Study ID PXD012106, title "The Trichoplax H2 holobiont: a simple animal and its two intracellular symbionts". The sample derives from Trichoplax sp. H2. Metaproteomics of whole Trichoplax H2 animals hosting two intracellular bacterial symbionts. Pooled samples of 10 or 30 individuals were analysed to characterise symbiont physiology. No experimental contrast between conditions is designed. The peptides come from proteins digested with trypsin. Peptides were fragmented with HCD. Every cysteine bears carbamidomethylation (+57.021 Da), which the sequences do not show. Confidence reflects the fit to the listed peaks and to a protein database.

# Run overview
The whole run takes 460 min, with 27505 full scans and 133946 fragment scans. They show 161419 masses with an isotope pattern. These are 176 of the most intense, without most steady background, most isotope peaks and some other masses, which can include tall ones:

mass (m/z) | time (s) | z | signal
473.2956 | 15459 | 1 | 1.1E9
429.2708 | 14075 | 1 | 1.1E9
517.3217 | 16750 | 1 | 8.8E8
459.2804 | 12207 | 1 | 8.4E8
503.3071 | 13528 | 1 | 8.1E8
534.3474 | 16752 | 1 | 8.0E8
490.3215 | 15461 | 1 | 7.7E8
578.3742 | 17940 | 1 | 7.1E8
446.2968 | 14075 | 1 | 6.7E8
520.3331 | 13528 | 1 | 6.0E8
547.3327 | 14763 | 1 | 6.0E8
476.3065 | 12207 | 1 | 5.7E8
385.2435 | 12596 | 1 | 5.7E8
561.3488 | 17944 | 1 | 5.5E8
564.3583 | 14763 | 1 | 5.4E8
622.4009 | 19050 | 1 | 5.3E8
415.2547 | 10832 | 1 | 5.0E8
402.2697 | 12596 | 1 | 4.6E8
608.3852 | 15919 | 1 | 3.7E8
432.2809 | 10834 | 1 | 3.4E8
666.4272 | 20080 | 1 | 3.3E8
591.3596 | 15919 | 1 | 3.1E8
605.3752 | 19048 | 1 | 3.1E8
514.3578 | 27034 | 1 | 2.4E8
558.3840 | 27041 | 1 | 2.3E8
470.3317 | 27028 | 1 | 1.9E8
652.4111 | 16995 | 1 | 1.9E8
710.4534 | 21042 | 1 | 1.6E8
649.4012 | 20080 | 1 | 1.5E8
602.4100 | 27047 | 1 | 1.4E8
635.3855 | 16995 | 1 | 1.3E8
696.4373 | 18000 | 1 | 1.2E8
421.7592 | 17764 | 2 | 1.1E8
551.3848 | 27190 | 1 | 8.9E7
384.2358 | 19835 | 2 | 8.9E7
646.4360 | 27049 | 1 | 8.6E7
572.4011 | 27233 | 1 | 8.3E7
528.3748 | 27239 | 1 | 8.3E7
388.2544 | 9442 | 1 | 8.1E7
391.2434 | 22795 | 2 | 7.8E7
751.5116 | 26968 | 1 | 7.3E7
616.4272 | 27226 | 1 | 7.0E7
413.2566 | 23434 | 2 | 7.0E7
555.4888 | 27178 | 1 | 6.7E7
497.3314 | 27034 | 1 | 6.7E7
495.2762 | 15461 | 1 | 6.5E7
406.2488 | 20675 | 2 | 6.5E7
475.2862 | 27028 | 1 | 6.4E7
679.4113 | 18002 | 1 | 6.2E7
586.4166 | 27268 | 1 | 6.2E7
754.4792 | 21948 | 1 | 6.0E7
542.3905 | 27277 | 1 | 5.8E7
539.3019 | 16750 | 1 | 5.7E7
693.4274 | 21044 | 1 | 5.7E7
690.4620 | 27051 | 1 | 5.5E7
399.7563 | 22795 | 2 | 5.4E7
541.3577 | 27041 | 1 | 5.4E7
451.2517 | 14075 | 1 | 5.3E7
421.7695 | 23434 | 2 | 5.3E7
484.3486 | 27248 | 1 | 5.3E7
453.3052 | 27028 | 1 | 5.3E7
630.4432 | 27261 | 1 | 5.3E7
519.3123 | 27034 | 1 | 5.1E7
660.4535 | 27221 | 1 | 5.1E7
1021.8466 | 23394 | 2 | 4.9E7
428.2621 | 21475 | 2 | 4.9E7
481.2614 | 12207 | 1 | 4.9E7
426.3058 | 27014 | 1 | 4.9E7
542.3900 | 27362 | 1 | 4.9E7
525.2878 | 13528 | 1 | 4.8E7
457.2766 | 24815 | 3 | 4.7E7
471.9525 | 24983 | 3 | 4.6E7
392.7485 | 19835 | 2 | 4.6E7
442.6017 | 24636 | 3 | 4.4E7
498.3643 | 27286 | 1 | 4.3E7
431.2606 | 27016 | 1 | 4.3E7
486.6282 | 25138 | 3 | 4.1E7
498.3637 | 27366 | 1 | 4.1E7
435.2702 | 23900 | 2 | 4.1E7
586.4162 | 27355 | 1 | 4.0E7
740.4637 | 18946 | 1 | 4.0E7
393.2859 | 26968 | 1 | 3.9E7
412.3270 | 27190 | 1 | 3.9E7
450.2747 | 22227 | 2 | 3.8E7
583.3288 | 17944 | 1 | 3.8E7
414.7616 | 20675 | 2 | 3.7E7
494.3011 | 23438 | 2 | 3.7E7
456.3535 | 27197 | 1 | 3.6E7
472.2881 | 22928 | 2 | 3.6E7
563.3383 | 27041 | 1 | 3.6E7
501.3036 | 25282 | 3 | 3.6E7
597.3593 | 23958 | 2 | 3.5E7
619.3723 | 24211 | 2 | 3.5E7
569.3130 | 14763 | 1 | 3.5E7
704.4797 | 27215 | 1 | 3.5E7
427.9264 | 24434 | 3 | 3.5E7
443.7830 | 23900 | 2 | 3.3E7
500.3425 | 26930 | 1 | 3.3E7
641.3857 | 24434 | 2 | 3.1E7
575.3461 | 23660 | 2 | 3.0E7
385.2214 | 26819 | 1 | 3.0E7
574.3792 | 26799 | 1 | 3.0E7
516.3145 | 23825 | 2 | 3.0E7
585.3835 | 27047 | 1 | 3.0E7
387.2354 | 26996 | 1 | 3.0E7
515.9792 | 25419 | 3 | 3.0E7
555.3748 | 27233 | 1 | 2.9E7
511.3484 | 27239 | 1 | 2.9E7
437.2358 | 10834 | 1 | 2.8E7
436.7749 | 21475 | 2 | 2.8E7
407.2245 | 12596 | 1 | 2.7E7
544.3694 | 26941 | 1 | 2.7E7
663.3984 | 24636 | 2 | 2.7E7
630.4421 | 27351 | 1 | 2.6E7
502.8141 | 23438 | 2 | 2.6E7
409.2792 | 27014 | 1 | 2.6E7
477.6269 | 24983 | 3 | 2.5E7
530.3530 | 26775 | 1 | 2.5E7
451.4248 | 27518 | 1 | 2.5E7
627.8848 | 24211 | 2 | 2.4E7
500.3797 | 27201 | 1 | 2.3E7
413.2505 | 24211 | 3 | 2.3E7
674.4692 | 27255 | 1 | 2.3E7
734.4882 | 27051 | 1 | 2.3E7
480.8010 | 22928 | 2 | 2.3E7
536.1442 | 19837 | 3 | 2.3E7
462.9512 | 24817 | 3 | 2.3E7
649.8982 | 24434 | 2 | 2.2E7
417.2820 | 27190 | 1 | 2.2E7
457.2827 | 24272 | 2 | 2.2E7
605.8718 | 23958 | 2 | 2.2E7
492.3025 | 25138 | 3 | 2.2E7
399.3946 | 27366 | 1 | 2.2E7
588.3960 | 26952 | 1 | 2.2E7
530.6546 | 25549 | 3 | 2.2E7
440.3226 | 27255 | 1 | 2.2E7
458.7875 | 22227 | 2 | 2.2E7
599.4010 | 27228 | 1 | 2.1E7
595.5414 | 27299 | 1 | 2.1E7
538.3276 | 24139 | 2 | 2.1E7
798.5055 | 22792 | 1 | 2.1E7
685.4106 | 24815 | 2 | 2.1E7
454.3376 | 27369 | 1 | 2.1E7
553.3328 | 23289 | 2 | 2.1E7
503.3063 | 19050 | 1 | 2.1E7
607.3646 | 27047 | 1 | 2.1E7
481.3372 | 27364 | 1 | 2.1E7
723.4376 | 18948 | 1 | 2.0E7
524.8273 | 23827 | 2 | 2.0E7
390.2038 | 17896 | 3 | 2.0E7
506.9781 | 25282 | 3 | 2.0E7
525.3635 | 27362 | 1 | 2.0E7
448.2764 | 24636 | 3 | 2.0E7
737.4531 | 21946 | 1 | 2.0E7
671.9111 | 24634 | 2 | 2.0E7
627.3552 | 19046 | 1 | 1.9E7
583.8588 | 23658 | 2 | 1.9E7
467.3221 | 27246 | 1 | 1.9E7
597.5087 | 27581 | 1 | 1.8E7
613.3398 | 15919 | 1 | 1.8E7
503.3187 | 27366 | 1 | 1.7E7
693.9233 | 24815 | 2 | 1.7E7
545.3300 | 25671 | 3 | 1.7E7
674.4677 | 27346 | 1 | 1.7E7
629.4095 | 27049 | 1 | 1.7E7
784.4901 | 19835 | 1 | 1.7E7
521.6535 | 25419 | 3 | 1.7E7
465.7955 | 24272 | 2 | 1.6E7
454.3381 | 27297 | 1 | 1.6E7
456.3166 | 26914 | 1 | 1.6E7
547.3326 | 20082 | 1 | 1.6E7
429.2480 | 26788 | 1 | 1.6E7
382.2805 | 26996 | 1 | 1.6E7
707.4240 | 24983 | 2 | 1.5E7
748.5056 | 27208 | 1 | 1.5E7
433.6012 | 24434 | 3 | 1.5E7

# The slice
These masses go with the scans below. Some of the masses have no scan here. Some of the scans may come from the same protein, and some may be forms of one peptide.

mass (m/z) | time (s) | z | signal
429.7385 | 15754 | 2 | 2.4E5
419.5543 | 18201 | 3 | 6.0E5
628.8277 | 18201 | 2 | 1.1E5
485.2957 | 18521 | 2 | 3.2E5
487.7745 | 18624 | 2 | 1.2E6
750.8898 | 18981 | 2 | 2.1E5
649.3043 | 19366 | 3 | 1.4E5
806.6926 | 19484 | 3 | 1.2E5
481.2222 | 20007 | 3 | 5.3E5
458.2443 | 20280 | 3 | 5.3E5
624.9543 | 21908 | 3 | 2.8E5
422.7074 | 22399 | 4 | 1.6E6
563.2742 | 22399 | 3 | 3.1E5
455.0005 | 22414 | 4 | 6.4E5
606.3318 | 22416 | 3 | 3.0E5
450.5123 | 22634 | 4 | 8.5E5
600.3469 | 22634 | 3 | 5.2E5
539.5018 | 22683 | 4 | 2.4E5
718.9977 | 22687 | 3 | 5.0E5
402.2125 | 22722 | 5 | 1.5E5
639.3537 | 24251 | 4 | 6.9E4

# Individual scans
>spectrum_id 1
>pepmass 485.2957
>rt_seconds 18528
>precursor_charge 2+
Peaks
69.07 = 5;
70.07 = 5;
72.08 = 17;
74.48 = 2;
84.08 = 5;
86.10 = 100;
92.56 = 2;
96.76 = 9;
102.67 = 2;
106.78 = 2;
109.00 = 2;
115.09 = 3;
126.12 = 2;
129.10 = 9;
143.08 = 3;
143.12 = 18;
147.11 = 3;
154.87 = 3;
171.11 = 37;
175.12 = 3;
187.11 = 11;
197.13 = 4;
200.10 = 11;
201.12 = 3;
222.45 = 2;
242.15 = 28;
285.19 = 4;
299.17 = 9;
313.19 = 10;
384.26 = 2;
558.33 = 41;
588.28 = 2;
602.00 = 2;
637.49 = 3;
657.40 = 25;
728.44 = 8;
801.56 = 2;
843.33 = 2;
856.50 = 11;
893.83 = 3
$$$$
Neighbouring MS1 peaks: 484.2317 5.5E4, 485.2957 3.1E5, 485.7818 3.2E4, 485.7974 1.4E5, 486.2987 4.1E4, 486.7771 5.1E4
Ranked matches:
1) IGAAVGNIVR - 0.99
From: GP-PDE domain-containing protein (TRIADDRAFT_56748, B3RWH2, Trichoplax adhaerens)
Fragment assignments: [(86.10, "immonium L/I"), (558.33, "y5+"), (171.11, "b2+"), (242.15, "b3+"), (657.40, "y6+"), (143.12, "a2+"), (72.08, "immonium V"), (200.10, "internal GAA"), (856.50, "y9+"), (313.19, "b4+"), (299.17, "internal GAAV"), (728.44, "y7+"), (285.19, "a4+"), (115.09, "internal AA-CO"), (143.08, "internal AA"), (175.12, "y1+")]

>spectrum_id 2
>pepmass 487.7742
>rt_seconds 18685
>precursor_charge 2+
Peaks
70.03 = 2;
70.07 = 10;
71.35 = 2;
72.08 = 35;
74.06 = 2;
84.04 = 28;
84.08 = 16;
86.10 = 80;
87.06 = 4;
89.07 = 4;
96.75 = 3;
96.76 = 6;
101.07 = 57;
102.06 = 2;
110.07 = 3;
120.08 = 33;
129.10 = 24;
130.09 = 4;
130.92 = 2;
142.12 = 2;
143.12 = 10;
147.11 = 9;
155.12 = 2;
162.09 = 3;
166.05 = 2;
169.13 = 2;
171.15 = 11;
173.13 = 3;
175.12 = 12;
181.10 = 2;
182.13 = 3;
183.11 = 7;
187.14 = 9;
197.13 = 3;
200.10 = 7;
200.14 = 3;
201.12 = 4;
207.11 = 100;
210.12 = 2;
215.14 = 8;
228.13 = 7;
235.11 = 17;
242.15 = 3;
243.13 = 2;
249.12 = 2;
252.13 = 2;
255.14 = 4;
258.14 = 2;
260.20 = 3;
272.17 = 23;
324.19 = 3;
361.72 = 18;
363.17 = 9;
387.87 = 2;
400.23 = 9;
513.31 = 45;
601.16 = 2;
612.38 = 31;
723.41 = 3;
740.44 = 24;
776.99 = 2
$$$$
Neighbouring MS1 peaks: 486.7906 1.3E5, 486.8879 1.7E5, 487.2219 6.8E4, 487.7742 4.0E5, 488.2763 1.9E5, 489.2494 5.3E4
Ranked matches:
1) SFQVIQPR - 0.99
From: 40S ribosomal protein S7 (TRIADDRAFT_63335, B3S2P5, Trichoplax adhaerens)
Fragment assignments: [(207.11, "a2+"), (86.10, "immonium L/I"), (101.07, "immonium Q"), (513.31, "y4+"), (72.08, "immonium V"), (120.08, "immonium F"), (612.38, "y5+"), (84.04, "immonium Q-NH3"), (740.44, "y6+"), (272.17, "y2+"), (235.11, "b2+"), (175.12, "y1+"), (70.07, "immonium P"), (400.23, "y3+"), (363.17, "b3+"), (228.13, "internal QV"), (255.14, "y2-NH3+"), (200.14, "internal QV-CO"), (723.41, "y6-NH3+"), (242.15, "internal IQ")]

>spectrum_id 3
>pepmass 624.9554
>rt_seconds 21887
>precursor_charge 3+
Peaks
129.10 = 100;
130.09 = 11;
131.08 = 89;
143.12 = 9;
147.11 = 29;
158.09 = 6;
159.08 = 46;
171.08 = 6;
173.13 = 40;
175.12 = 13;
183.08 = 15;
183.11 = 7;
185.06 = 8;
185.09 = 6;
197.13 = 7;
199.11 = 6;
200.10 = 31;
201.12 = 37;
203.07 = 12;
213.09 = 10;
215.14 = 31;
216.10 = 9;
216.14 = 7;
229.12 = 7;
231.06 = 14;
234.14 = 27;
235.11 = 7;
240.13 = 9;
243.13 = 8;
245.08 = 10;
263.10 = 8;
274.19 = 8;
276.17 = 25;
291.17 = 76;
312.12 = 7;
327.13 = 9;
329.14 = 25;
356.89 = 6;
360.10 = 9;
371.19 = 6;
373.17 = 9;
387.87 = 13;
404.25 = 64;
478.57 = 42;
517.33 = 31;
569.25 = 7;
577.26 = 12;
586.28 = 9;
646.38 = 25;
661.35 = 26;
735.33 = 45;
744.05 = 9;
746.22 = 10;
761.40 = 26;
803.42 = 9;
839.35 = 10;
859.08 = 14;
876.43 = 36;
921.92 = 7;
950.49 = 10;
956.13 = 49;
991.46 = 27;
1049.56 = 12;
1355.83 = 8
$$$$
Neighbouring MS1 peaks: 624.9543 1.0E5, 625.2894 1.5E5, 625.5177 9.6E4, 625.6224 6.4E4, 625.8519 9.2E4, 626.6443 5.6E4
Ranked matches:
1) SAFKADDFDDDELLGSK - 0.99
From: VPS10 domain-containing protein (TRIADDRAFT_64119, B3S340, Trichoplax adhaerens)
Fragment assignments: [(129.10, "y1-H2O+"), (131.08, "a2+"), (291.17, "y3+"), (404.25, "y4+"), (159.08, "b2+"), (735.33, "b7+"), (876.43, "y8+"), (215.14, "internal EL-CO"), (517.33, "y5+"), (147.11, "y1+"), (234.14, "y2+"), (991.46, "y9+"), (761.40, "y7+"), (276.17, "internal FK"), (646.38, "y6+"), (231.06, "internal DD"), (203.07, "internal DD-CO"), (130.09, "y1-NH3+"), (245.08, "internal DE"), (360.10, "internal DDE"), (243.13, "internal EL"), (263.10, "internal DF"), (216.14, "y2-H2O+"), (235.11, "internal DF-CO")]

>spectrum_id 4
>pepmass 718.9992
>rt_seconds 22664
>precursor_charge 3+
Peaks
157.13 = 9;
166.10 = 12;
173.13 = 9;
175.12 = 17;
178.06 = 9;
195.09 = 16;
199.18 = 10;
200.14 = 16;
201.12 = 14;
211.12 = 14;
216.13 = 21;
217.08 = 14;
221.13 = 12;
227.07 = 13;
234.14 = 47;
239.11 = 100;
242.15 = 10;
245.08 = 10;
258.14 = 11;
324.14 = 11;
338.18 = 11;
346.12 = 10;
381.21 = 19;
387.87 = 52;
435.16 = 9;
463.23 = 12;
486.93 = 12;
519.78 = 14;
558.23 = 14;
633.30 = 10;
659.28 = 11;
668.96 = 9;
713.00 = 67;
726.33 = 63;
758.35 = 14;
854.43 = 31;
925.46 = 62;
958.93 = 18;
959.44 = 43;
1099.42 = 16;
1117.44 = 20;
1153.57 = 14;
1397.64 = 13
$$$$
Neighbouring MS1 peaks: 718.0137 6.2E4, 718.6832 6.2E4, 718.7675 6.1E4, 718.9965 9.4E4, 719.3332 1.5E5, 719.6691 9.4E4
Ranked matches:
1) HTFGDTVDEDIAKSEEFSK - 0.99
From: Reticulocalbin-3 (TRIADDRAFT_37183, B3RNM3, Trichoplax adhaerens)
Fragment assignments: [(239.11, "b2+"), (713.00, "precursor-H2O+++"), (726.33, "y6+"), (925.46, "y8+"), (234.14, "y2+"), (854.43, "y7+"), (216.13, "y2-H2O+"), (1117.44, "b10+"), (381.21, "y3+"), (958.93, "y17++"), (200.14, "internal AK"), (201.12, "internal TV"), (558.23, "b5+"), (758.35, "b7+"), (217.08, "internal DT"), (519.78, "y9++"), (1153.57, "y10+"), (211.12, "a2+"), (1397.64, "y12+"), (227.07, "internal DE-H2O"), (463.23, "y8++"), (659.28, "b6+"), (633.30, "y11-NH3++"), (245.08, "internal DE"), (173.13, "internal TV-CO")]

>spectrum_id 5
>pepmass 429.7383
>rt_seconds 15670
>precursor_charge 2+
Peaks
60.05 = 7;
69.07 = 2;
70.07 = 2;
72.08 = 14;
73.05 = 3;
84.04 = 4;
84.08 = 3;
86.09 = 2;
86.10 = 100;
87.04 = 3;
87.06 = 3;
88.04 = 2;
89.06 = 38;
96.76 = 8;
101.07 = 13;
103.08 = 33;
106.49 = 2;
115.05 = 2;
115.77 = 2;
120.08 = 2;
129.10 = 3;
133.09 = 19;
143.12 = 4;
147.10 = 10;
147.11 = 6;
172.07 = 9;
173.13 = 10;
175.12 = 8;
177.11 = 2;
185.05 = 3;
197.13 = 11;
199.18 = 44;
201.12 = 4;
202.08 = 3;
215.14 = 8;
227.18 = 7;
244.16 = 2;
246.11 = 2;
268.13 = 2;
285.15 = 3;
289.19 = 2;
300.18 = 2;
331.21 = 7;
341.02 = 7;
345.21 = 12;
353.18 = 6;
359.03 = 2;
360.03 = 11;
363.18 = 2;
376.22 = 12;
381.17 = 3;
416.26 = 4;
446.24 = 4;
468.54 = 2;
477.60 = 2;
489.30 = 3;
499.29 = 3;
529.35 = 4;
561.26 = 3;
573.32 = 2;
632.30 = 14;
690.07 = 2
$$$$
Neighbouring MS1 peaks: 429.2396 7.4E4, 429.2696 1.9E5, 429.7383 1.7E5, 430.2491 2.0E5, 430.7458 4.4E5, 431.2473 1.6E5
Ranked matches:
1) LIADDVGR - 0.70
From: GP-PDE domain-containing protein (TRIADDRAFT_56748, B3RWH2, Trichoplax adhaerens), if the peptide is right
Fragment assignments: [(86.10, "immonium L/I"), (199.18, "a2+"), (72.08, "immonium V"), (632.30, "y6+"), (175.12, "y1+"), (227.18, "b2+"), (331.21, "y3+"), (446.24, "y4+"), (561.26, "y5+"), (88.04, "immonium D")]

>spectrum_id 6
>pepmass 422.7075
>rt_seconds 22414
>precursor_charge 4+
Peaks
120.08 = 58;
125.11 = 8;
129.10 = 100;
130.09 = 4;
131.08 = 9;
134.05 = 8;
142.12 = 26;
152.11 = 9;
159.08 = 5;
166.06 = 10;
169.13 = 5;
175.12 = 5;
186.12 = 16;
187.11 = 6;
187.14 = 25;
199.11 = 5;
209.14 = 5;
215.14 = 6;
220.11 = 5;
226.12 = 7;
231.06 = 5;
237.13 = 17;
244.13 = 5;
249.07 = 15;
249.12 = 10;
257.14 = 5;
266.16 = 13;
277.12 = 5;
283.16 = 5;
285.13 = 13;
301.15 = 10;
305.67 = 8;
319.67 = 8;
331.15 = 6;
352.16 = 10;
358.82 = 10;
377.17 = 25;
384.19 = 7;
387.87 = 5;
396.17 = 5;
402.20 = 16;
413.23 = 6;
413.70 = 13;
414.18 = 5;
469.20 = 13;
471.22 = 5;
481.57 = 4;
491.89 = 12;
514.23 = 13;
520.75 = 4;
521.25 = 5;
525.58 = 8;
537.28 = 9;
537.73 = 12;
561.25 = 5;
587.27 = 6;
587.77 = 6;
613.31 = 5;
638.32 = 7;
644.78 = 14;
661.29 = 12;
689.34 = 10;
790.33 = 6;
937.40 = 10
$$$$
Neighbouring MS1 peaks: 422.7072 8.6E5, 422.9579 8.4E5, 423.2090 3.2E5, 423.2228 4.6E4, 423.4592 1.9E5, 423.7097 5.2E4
Ranked matches:
1) LTGKDVHFEFHKDD - 0.99
From: 40S ribosomal protein S7 (TRIADDRAFT_63335, B3S2P5, Trichoplax adhaerens)
Fragment assignments: [(120.08, "immonium F"), (187.14, "a2+"), (377.17, "y3+"), (402.20, "internal TGKD"), (249.07, "y2+"), (644.78, "y10++"), (469.20, "y7++"), (514.23, "y4+"), (537.73, "y8++"), (491.89, "y12+++"), (661.29, "y5+"), (358.82, "y8+++"), (352.16, "internal DVH"), (937.40, "y7+"), (301.15, "internal GKD"), (525.58, "y13+++"), (134.05, "y1+"), (587.77, "y9++ isotope"), (215.14, "b2+"), (331.15, "y5++"), (790.33, "y6+"), (587.27, "y9++"), (413.23, "internal FHK"), (231.06, "y2-H2O+"), (561.25, "internal HFEF"), (414.18, "internal HFE"), (396.17, "internal HFE-H2O")]

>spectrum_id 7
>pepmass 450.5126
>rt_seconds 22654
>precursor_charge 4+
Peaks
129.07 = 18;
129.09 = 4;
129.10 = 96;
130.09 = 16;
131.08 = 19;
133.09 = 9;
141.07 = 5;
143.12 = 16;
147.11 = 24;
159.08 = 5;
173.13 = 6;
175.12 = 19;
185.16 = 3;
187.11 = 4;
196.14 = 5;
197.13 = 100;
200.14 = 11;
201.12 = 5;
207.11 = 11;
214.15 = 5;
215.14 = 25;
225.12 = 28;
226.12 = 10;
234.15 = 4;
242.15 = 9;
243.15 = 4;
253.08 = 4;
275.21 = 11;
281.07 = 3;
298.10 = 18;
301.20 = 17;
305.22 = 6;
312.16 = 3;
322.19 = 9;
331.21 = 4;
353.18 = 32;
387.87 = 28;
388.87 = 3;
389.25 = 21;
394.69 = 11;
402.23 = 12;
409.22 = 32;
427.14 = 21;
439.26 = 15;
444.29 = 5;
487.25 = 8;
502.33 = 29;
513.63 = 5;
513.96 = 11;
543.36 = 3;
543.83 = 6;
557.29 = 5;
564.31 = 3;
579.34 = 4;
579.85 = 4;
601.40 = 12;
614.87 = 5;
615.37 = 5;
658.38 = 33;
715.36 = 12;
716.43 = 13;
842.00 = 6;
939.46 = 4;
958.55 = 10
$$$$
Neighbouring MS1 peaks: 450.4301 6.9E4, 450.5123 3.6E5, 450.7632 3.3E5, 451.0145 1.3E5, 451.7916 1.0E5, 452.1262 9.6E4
Ranked matches:
1) ELQISAAKEIDVLNKK - 0.99
From: 40S ribosomal protein S7 (TRIADDRAFT_63335, B3S2P5, Trichoplax adhaerens)
Fragment assignments: [(129.10, "y1-H2O+"), (658.38, "y12++"), (353.18, "b3-H2O+"), (502.33, "y4+"), (225.12, "b2-H2O+"), (215.14, "a2+"), (147.11, "y1+"), (389.25, "y3+"), (301.20, "y5++"), (130.09, "y1-NH3+"), (439.26, "y12+++"), (716.43, "y6+"), (601.40, "y5+"), (275.21, "y2+"), (958.55, "y8+"), (543.83, "y9++"), (615.37, "y11++ isotope"), (614.87, "y11++"), (579.85, "y10++ isotope"), (579.34, "y10++")]

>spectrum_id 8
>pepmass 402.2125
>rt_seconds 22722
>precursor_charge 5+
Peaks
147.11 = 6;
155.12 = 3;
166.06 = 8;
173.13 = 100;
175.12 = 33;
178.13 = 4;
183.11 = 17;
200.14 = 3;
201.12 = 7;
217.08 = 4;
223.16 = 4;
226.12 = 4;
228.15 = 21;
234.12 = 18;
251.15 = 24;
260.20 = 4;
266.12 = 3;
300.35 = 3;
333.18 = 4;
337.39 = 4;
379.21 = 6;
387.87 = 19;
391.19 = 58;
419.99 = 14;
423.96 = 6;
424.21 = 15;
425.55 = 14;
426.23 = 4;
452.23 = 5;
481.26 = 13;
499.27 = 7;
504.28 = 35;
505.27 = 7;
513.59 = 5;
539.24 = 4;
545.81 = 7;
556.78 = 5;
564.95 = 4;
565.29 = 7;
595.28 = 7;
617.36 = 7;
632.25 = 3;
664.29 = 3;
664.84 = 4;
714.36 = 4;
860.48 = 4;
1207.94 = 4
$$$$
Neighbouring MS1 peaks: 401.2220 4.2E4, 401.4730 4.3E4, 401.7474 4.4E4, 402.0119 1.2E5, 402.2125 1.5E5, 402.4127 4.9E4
Ranked matches:
1) SLLHQVDTDHDKIISER selected as M+1 - 0.99
From: Reticulocalbin-3 (TRIADDRAFT_37183, B3RNM3, Trichoplax adhaerens)
Fragment assignments: [(173.13, "a2+"), (391.19, "y3+"), (504.28, "y4+"), (175.12, "y1+"), (251.15, "internal LH"), (183.11, "b2-H2O+"), (499.27, "y8++"), (565.29, "y14+++ isotope"), (617.36, "y5+"), (201.12, "b2+"), (379.21, "internal LHQ"), (564.95, "y14+++"), (223.16, "internal LH-CO"), (714.36, "y12++"), (333.18, "y8+++"), (860.48, "y7+"), (217.08, "internal DT"), (266.12, "internal HQ")]

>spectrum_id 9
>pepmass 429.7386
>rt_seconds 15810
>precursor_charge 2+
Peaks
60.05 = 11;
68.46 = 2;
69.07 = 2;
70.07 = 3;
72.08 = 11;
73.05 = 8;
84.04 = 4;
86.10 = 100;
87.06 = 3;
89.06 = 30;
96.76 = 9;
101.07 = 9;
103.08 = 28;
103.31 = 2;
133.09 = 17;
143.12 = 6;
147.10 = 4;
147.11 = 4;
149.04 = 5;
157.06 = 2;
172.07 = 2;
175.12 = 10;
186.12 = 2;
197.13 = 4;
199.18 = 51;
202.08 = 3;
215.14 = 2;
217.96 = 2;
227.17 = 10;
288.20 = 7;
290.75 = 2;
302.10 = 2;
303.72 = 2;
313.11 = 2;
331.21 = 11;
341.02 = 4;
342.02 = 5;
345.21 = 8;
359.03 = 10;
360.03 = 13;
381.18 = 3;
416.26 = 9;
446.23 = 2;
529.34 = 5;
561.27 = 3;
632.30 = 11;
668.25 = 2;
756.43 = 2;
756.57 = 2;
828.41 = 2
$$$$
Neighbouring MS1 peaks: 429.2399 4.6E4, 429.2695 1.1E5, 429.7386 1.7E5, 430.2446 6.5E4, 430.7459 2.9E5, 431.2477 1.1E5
Ranked matches:
1) LIADDVGR - 0.60
From: GP-PDE domain-containing protein (TRIADDRAFT_56748, B3RWH2, Trichoplax adhaerens), if the peptide is right
Fragment assignments: [(86.10, "immonium L/I"), (199.18, "a2+"), (632.30, "y6+"), (72.08, "immonium V"), (331.21, "y3+"), (175.12, "y1+"), (227.17, "b2+"), (302.10, "internal ADD"), (446.23, "y4+")]

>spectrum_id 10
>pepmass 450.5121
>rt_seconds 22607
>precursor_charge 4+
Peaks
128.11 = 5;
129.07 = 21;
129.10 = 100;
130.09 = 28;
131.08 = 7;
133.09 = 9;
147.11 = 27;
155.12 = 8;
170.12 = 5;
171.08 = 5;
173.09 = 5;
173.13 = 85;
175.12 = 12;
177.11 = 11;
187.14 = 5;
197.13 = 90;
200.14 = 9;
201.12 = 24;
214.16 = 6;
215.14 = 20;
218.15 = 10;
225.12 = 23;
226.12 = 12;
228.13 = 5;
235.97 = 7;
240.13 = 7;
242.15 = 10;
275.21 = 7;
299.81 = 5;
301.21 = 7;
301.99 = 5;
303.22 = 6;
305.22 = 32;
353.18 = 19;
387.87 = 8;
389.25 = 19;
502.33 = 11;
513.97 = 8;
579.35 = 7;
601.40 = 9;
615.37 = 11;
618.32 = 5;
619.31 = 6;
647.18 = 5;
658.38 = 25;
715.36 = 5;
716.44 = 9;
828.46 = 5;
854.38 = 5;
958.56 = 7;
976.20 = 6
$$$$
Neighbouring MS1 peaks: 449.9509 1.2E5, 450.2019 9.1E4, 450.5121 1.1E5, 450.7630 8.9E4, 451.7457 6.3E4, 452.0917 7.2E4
The same precursor as scan 7. Recurring here: that scan's y3+, y4+, y5+, y5++, y6+, y8+, y10++ and y12++.
Ranked matches:
1) ELQISAAKEIDVLNKK - 0.99
From: 40S ribosomal protein S7 (TRIADDRAFT_63335, B3S2P5, Trichoplax adhaerens)
Fragment assignments: [(129.10, "y1-H2O+"), (130.09, "y1-NH3+"), (147.11, "y1+"), (658.38, "y12++"), (225.12, "b2-H2O+"), (215.14, "a2+"), (389.25, "y3+"), (353.18, "b3-H2O+"), (502.33, "y4+"), (601.40, "y5+"), (716.44, "y6+"), (275.21, "y2+"), (579.35, "y10++"), (958.56, "y8+"), (301.21, "y5++")]

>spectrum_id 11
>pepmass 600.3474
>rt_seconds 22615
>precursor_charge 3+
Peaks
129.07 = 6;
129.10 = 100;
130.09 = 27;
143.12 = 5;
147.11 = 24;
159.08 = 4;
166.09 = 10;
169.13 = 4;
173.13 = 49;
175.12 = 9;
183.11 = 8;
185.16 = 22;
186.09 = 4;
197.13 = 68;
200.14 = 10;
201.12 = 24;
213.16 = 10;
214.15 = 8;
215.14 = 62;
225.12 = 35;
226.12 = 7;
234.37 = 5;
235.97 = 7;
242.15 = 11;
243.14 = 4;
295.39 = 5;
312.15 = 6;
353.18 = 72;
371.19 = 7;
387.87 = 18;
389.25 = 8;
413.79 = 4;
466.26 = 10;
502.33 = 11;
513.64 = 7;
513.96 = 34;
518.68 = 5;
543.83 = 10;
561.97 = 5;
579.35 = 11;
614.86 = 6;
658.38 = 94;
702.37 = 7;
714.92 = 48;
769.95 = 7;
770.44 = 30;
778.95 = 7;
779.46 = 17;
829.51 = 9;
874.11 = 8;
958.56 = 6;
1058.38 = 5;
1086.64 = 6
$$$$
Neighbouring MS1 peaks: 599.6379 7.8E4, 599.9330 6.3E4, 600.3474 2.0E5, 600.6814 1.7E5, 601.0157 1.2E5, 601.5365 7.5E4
The same neutral mass as scan 7, in a different charge state. Recurring here: that scan's y1+, y3+, y4+, y8+, y9++, y10++, y11++ and y12++.
Ranked matches:
1) ELQISAAKEIDVLNKK - 0.99
From: 40S ribosomal protein S7 (TRIADDRAFT_63335, B3S2P5, Trichoplax adhaerens)
Fragment assignments: [(129.10, "y1-H2O+"), (658.38, "y12++"), (353.18, "b3-H2O+"), (215.14, "a2+"), (173.13, "internal IS-CO"), (714.92, "y13++"), (225.12, "b2-H2O+"), (770.44, "y14-NH3++"), (130.09, "y1-NH3+"), (201.12, "internal IS"), (147.11, "y1+"), (185.16, "internal VL-CO"), (242.15, "internal LQ"), (502.33, "y4+"), (579.35, "y10++"), (200.14, "internal AK"), (213.16, "internal VL"), (543.83, "y9++"), (466.26, "b4-H2O+"), (829.51, "y7+"), (183.11, "internal IS-H2O"), (214.15, "internal LQ-CO"), (389.25, "y3+"), (371.19, "b3+"), (778.95, "y14++"), (769.95, "y14-H2O++"), (958.56, "y8+"), (1086.64, "y9+"), (614.86, "y11++"), (159.08, "internal SA"), (243.14, "internal NK")]

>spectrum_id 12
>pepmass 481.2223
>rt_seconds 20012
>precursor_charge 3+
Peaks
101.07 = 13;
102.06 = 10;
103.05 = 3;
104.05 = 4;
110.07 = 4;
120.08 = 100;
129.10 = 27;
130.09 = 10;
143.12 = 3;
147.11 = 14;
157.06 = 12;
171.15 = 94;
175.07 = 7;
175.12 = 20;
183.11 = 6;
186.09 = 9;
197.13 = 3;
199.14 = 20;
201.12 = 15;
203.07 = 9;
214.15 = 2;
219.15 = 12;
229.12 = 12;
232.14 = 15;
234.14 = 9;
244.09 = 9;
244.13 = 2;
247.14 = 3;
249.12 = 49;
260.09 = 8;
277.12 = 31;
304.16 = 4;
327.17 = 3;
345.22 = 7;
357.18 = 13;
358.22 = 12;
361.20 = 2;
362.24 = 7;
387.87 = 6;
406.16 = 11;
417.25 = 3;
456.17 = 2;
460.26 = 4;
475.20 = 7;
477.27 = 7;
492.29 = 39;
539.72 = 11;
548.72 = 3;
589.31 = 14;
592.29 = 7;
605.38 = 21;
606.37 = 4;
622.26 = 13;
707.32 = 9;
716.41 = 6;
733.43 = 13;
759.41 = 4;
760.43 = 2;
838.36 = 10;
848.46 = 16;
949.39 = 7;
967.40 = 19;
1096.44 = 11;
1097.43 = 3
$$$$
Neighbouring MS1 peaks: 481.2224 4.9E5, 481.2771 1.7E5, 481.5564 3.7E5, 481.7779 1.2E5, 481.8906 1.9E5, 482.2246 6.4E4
Ranked matches:
1) VVFEEMDDDKSK - 0.99
From: Reticulocalbin-3 (TRIADDRAFT_37183, B3RNM3, Trichoplax adhaerens)
Fragment assignments: [(120.08, "immonium F"), (171.15, "a2+"), (249.12, "internal FE-CO"), (277.12, "internal FE"), (129.10, "y1-H2O+"), (199.14, "b2+"), (967.40, "y8+"), (147.11, "y1+"), (622.26, "y10++"), (219.15, "internal VF-CO"), (406.16, "internal FEE"), (539.72, "y9-H2O++"), (1096.44, "y9+"), (838.36, "y7+"), (130.09, "y1-NH3+"), (102.06, "immonium E"), (707.32, "y6+"), (234.14, "y2+"), (477.27, "y4+"), (475.20, "y8-H2O++"), (362.24, "y3+"), (949.39, "y8-H2O+"), (592.29, "y5+"), (104.05, "immonium M"), (548.72, "y9++"), (247.14, "internal VF"), (244.13, "internal DK")]
Likely co-fragmented peptide: IDQIFIGR [z=2] - y1+ 175.12, b2+ 229.12, y2+ 232.14, y3+ 345.22, b3+ 357.18, y4+ 492.29, y5+ 605.38, y6+ 733.43, y7+ 848.46

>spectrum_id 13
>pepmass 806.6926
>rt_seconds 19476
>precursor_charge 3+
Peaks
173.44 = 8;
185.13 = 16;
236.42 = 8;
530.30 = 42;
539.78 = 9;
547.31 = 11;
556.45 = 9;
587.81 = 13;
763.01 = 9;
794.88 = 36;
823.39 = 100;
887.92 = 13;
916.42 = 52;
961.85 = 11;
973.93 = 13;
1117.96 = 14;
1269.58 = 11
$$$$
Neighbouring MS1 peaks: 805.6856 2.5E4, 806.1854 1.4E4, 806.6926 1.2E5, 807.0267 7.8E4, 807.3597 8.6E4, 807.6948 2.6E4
Ranked matches:
1) LAGDDDGEGPSDDDGAERVIASTR - 0.90
From: VPS10 domain-containing protein (TRIADDRAFT_64119, B3S340, Trichoplax adhaerens)
Fragment assignments: [(823.39, "y16++"), (916.42, "y18++"), (530.30, "y10++"), (794.88, "y15++"), (185.13, "b2+"), (587.81, "y11++"), (887.92, "y17++"), (973.93, "y19++")]

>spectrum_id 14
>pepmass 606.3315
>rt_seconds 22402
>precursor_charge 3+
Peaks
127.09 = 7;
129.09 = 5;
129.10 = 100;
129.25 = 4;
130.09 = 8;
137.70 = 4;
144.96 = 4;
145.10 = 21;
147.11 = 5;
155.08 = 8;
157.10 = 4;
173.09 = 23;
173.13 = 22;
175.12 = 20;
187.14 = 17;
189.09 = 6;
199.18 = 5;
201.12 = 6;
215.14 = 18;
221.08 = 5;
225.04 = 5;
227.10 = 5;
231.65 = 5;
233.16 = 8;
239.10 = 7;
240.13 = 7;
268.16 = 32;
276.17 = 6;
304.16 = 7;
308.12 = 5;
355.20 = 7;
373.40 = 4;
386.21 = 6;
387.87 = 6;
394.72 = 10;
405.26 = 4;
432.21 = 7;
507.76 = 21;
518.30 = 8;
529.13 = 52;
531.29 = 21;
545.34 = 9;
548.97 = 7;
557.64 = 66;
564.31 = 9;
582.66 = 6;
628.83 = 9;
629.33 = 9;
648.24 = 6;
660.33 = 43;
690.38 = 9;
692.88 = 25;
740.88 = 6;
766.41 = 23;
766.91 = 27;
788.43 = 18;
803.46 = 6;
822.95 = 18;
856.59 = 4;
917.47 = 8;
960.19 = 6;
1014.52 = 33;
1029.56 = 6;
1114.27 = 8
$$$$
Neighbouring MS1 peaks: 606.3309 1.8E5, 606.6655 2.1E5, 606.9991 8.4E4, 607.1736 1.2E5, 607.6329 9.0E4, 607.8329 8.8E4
Ranked matches:
1) ATLFKELPEKEVQER - 0.99
From: Reticulocalbin-3 (TRIADDRAFT_37183, B3RNM3, Trichoplax adhaerens)
Fragment assignments: [(660.33, "y5+"), (1014.52, "y8+"), (268.16, "b3-H2O+"), (766.91, "y12++ isotope"), (692.88, "y11++"), (766.41, "y12++"), (173.09, "b2+"), (507.76, "y8++"), (145.10, "a2+"), (531.29, "y4+"), (175.12, "y1+"), (788.43, "y6+"), (215.14, "internal TL"), (822.95, "y13++"), (187.14, "internal TL-CO"), (394.72, "y6++"), (564.31, "y9++"), (629.33, "y10++ isotope"), (690.38, "b6+"), (628.83, "y10++"), (917.47, "y7+"), (155.08, "b2-H2O+"), (518.30, "internal LFKE"), (304.16, "y2+"), (355.20, "internal PEK"), (432.21, "y3+"), (548.97, "y13+++"), (386.21, "y6-NH3++"), (276.17, "internal FK"), (803.46, "b7+"), (1029.56, "b9+"), (227.10, "internal PE")]

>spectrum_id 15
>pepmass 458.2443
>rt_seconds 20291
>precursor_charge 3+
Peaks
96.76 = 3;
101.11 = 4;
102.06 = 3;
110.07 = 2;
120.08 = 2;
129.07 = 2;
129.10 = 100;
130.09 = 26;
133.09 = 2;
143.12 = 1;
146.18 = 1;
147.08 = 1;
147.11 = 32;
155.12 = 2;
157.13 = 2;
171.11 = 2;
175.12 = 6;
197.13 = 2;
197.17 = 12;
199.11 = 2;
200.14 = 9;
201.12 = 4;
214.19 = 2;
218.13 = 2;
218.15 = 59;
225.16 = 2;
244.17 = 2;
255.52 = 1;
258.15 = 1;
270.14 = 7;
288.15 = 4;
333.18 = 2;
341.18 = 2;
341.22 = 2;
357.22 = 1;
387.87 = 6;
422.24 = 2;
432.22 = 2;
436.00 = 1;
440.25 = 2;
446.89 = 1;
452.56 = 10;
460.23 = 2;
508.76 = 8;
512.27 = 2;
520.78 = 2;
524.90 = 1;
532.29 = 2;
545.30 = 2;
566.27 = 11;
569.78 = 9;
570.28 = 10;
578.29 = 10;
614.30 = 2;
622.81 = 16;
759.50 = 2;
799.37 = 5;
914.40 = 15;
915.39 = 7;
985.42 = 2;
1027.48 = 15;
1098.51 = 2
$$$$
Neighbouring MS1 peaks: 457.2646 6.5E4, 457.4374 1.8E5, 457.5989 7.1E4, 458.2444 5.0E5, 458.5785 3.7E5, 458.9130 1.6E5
Ranked matches:
1) KIDNDRLANDAK - 0.99
From: Reticulocalbin-3 (TRIADDRAFT_37183, B3RNM3, Trichoplax adhaerens)
Fragment assignments: [(129.10, "y1-H2O+"), (218.15, "y2+"), (147.11, "y1+"), (130.09, "y1-NH3+"), (622.81, "y11++"), (566.27, "y10++"), (578.29, "b10++"), (570.28, "b10-NH3++ isotope"), (452.56, "precursor-NH3+++"), (569.78, "b10-NH3++"), (200.14, "y2-H2O+"), (508.76, "y9++"), (101.11, "a1+"), (201.12, "y2-NH3+"), (214.19, "a2+"), (520.78, "b9++"), (225.16, "b2-NH3+"), (512.27, "b9-NH3++"), (333.18, "y3+"), (614.30, "y11-NH3++"), (357.22, "b3+")]

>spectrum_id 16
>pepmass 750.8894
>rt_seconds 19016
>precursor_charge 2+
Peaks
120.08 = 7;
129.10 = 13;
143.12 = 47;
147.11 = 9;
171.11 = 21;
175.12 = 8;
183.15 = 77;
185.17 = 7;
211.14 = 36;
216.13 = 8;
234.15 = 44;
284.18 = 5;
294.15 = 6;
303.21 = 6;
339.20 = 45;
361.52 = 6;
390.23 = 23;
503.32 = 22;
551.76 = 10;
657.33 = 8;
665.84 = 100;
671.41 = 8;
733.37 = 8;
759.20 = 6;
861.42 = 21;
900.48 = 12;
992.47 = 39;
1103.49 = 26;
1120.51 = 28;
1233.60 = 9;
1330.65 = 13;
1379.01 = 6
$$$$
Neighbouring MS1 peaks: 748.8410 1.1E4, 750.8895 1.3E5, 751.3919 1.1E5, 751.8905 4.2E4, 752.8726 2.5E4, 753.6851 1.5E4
Ranked matches:
1) GLPAGLAEVEM[Oxidation]IER - 0.80
2) AVPFPEGLAEDIDK - 0.10
More than one sequence is compatible with the scan.
From: Cilia- and flagella-associated protein 91 (TRIADDRAFT_55191, B3RU83, Trichoplax adhaerens), if the peptide is right
Fragment assignments for the leading candidate: [(665.84, "y12++"), (183.15, "internal LP-CO"), (143.12, "a2+"), (339.20, "b4+"), (992.47, "y8+"), (211.14, "internal LP"), (171.11, "b2+"), (1330.65, "y12+"), (1233.60, "y11+"), (175.12, "y1+"), (657.33, "y12-NH3++")]

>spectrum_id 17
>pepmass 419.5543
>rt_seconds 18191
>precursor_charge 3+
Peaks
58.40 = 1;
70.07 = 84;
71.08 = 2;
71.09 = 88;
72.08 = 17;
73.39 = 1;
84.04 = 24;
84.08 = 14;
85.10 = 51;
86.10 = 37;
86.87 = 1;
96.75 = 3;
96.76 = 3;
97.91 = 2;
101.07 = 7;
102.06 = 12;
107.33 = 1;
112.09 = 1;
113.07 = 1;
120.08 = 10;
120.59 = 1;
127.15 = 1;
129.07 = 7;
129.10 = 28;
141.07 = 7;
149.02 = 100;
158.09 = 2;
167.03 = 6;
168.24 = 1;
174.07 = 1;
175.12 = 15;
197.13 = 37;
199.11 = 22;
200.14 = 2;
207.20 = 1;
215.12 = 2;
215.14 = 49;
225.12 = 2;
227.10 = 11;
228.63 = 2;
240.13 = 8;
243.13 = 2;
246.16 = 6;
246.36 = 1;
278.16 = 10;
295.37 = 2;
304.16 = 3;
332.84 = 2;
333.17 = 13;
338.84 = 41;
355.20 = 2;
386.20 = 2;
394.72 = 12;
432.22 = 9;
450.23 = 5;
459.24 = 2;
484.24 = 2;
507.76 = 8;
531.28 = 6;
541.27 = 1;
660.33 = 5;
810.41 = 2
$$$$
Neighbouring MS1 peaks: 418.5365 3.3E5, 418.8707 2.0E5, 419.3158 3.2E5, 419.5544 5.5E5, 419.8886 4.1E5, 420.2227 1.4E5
Compared with scan 14, the neutral mass is about 560.33 Da lighter. Recurring here: that scan's y1+, y2+, y3+, y4+, y5+, y6++ and y8++. Moved by the same mass: scan 14's b7+ to 243.13 (b2+ here).
Ranked matches:
1) ELPEKEVQER - 0.99
From: Reticulocalbin-3 (TRIADDRAFT_37183, B3RNM3, Trichoplax adhaerens)
Fragment assignments: [(70.07, "immonium P"), (215.14, "a2+"), (338.84, "y8+++"), (86.10, "immonium L/I"), (84.04, "immonium E-H2O"), (72.08, "immonium V"), (175.12, "y1+"), (84.08, "immonium K-NH3"), (394.72, "y6++"), (102.06, "a1+"), (432.22, "y3+"), (507.76, "y8++"), (101.07, "immonium Q"), (531.28, "y4+"), (660.33, "y5+"), (450.23, "y7-H2O++"), (304.16, "y2+"), (355.20, "internal PEK"), (158.09, "y1-NH3+"), (459.24, "y7++"), (243.13, "b2+"), (386.20, "y6-NH3++"), (225.12, "b2-H2O+"), (484.24, "internal PEKE"), (112.09, "immonium R-NH3")]

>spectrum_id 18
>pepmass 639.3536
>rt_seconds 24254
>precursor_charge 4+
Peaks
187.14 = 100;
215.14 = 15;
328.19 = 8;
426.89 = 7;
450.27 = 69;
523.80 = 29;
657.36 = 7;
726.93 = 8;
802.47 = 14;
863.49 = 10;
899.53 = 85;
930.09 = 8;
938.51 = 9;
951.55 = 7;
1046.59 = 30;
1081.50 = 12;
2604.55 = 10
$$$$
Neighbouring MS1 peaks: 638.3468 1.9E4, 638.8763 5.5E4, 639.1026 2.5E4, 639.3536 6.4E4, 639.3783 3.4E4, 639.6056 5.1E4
Ranked matches:
1) TLTAVHDSILEDLVFPSEIIGKR selected as M+1 - 0.60
From: 40S ribosomal protein S7 (TRIADDRAFT_63335, B3S2P5, Trichoplax adhaerens), if the peptide is right
Fragment assignments: [(187.14, "a2+"), (899.53, "y8+"), (450.27, "y8++"), (1046.59, "y9+"), (523.80, "y9++"), (215.14, "b2+"), (802.47, "y7+"), (328.19, "internal DLV")]

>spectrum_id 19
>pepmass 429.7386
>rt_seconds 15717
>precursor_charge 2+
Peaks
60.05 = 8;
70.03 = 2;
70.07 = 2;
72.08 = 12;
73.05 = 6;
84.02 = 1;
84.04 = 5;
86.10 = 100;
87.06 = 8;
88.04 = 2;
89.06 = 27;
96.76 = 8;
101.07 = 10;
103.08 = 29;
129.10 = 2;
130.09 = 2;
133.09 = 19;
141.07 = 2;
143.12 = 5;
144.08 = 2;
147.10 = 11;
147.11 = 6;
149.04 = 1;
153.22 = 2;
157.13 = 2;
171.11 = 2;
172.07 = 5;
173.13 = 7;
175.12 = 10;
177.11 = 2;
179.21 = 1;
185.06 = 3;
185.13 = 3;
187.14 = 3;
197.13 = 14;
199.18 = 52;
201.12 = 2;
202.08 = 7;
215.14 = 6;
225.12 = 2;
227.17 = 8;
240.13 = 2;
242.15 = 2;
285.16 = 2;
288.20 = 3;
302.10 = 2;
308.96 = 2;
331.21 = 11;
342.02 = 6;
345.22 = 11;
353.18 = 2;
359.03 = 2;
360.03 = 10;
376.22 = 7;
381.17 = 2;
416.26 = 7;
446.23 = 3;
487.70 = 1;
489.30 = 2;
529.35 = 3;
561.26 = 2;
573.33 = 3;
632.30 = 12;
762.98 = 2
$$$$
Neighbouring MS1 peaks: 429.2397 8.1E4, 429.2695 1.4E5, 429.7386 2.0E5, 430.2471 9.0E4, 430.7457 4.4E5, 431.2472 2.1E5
Ranked matches:
1) LIADDVGR - 0.60
From: GP-PDE domain-containing protein (TRIADDRAFT_56748, B3RWH2, Trichoplax adhaerens), if the peptide is right
Fragment assignments: [(86.10, "immonium L/I"), (199.18, "a2+"), (632.30, "y6+"), (72.08, "immonium V"), (331.21, "y3+"), (175.12, "y1+"), (227.17, "b2+"), (446.23, "y4+"), (185.13, "internal IA"), (88.04, "immonium D"), (302.10, "internal ADD"), (157.13, "internal IA-CO"), (561.26, "y5+")]

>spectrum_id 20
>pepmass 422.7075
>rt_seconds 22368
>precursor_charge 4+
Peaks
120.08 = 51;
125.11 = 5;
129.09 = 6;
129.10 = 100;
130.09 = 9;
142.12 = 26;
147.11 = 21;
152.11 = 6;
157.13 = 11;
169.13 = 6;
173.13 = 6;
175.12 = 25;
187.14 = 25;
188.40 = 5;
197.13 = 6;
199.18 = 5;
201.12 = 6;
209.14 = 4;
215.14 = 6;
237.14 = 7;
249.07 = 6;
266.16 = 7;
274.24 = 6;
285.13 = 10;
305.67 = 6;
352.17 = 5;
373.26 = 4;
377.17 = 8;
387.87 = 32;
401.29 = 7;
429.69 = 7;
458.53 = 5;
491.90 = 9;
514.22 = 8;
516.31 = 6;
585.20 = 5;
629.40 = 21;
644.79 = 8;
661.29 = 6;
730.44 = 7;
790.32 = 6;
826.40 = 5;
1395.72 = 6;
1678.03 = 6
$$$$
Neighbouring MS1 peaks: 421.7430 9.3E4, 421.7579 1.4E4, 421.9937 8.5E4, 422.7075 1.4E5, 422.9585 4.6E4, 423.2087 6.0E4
The same precursor as scan 6. Recurring here: that scan's b2+, y2+, y3+, y4+, y5+, y10++ and y12+++.
Ranked matches:
1) LTGKDVHFEFHKDD - 0.99
From: 40S ribosomal protein S7 (TRIADDRAFT_63335, B3S2P5, Trichoplax adhaerens)
Fragment assignments: [(120.08, "immonium F"), (187.14, "a2+"), (491.90, "y12+++"), (644.79, "y10++"), (377.17, "y3+"), (514.22, "y4+"), (249.07, "y2+"), (661.29, "y5+"), (215.14, "b2+"), (197.13, "b2-H2O+")]

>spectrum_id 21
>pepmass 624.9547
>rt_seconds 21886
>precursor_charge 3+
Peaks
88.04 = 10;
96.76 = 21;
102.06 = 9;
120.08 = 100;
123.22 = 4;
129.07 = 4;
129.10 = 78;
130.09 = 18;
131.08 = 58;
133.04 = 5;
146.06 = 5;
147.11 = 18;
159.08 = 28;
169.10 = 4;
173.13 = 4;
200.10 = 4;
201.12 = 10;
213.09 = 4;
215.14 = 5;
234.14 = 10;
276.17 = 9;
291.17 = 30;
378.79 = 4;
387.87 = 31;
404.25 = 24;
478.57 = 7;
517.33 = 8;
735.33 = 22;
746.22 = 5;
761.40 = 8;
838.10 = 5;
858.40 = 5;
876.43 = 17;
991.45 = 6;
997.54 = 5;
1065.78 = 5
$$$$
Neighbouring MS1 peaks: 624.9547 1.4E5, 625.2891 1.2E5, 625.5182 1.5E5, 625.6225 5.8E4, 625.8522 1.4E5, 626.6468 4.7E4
The same precursor as scan 3 and at about the same time. The peaks in common include that scan's y1+, y2+, y3+, y4+, y5+, y7+, y8+ and y9+.
Ranked matches:
1) SAFKADDFDDDELLGSK - 0.99
From: VPS10 domain-containing protein (TRIADDRAFT_64119, B3S340, Trichoplax adhaerens)
Fragment assignments: [(120.08, "immonium F"), (129.10, "y1-H2O+"), (131.08, "a2+"), (291.17, "y3+"), (159.08, "b2+"), (404.25, "y4+"), (735.33, "b7+"), (130.09, "y1-NH3+"), (147.11, "y1+"), (876.43, "y8+"), (234.14, "y2+"), (88.04, "immonium D"), (276.17, "internal FK"), (102.06, "immonium E"), (761.40, "y7+"), (517.33, "y5+"), (991.45, "y9+")]

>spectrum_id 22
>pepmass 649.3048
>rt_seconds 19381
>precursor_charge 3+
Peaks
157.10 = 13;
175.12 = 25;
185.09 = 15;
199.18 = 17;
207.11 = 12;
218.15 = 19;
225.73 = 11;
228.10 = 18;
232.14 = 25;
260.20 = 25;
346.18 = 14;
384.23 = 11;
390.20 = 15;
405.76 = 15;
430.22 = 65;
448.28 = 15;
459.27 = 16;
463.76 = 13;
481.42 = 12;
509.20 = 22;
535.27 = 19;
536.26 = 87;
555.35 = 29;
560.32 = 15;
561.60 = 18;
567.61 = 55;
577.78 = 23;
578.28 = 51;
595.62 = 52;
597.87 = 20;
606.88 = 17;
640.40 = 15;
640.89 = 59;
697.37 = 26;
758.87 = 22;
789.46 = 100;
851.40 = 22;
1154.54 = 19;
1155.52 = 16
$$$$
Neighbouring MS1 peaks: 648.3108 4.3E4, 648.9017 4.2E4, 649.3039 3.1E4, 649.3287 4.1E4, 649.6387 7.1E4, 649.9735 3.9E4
Ranked matches:
1) GSTPSFNTGPTSDHTLGNR - 0.90
From: MAM domain-containing protein (TRIADDRAFT_59473, B3S5T9, Trichoplax adhaerens)
Fragment assignments: [(567.61, "y16+++"), (697.37, "y6+"), (175.12, "y1+"), (577.78, "y11++"), (758.87, "y14++"), (1154.54, "y11+"), (228.10, "b3-H2O+"), (459.27, "y4+"), (560.32, "y5+"), (346.18, "y3+")]

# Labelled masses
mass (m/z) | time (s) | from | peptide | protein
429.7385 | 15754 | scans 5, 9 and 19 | LIADDVGR (uncertain) | GP-PDE domain-containing protein (B3RWH2), if the peptide is right
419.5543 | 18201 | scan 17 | ELPEKEVQER | Reticulocalbin-3 (B3RNM3)
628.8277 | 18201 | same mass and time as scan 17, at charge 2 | ELPEKEVQER | Reticulocalbin-3 (B3RNM3)
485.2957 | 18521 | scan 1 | IGAAVGNIVR | GP-PDE domain-containing protein (B3RWH2)
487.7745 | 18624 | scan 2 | SFQVIQPR | 40S ribosomal protein S7 (B3S2P5)
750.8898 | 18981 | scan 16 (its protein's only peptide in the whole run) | GLPAGLAEVEM[Oxidation]IER (uncertain) | Cilia- and flagella-associated protein 91 (B3RU83), if the peptide is right (rests on one peptide)
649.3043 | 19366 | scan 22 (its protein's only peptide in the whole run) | GSTPSFNTGPTSDHTLGNR | MAM domain-containing protein (B3S5T9) (rests on one peptide)
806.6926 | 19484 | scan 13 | LAGDDDGEGPSDDDGAERVIASTR | VPS10 domain-containing protein (B3S340)
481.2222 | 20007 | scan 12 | VVFEEMDDDKSK | Reticulocalbin-3 (B3RNM3)
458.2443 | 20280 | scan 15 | KIDNDRLANDAK | Reticulocalbin-3 (B3RNM3)
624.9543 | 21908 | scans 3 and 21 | SAFKADDFDDDELLGSK | VPS10 domain-containing protein (B3S340)
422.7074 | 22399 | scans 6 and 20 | LTGKDVHFEFHKDD | 40S ribosomal protein S7 (B3S2P5)
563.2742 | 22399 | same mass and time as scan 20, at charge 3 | LTGKDVHFEFHKDD | 40S ribosomal protein S7 (B3S2P5)
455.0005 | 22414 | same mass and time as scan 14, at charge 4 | ATLFKELPEKEVQER | Reticulocalbin-3 (B3RNM3)
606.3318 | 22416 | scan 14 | ATLFKELPEKEVQER | Reticulocalbin-3 (B3RNM3)
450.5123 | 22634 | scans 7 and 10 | ELQISAAKEIDVLNKK | 40S ribosomal protein S7 (B3S2P5)
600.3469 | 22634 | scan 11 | ELQISAAKEIDVLNKK | 40S ribosomal protein S7 (B3S2P5)
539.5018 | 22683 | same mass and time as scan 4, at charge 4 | HTFGDTVDEDIAKSEEFSK | Reticulocalbin-3 (B3RNM3)
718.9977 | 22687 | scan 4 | HTFGDTVDEDIAKSEEFSK | Reticulocalbin-3 (B3RNM3)
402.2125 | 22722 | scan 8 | SLLHQVDTDHDKIISER selected as M+1 | Reticulocalbin-3 (B3RNM3)
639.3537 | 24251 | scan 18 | TLTAVHDSILEDLVFPSEIIGKR selected as M+1 (uncertain) | 40S ribosomal protein S7 (B3S2P5), if the peptide is right

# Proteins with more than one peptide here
- Scans 2, 6, 7, 10, 11 and 20: 3 peptides of 40S ribosomal protein S7 (TRIADDRAFT_63335, B3S2P5, Trichoplax adhaerens). These scans cover residues 42-57, 70-77 and 178-191 of its 191 residues. Scan 18 may belong here too.
- Scans 3, 13 and 21: 2 peptides of VPS10 domain-containing protein (TRIADDRAFT_64119, B3S340, Trichoplax adhaerens). These scans cover residues 439-479 of its 490 residues.
- Scans 4, 8, 12, 14, 15 and 17: 6 peptides of Reticulocalbin-3 (TRIADDRAFT_37183, B3RNM3, Trichoplax adhaerens). These scans cover residues 67-81, 84-100, 108-131 and 141-159 of its 319 residues.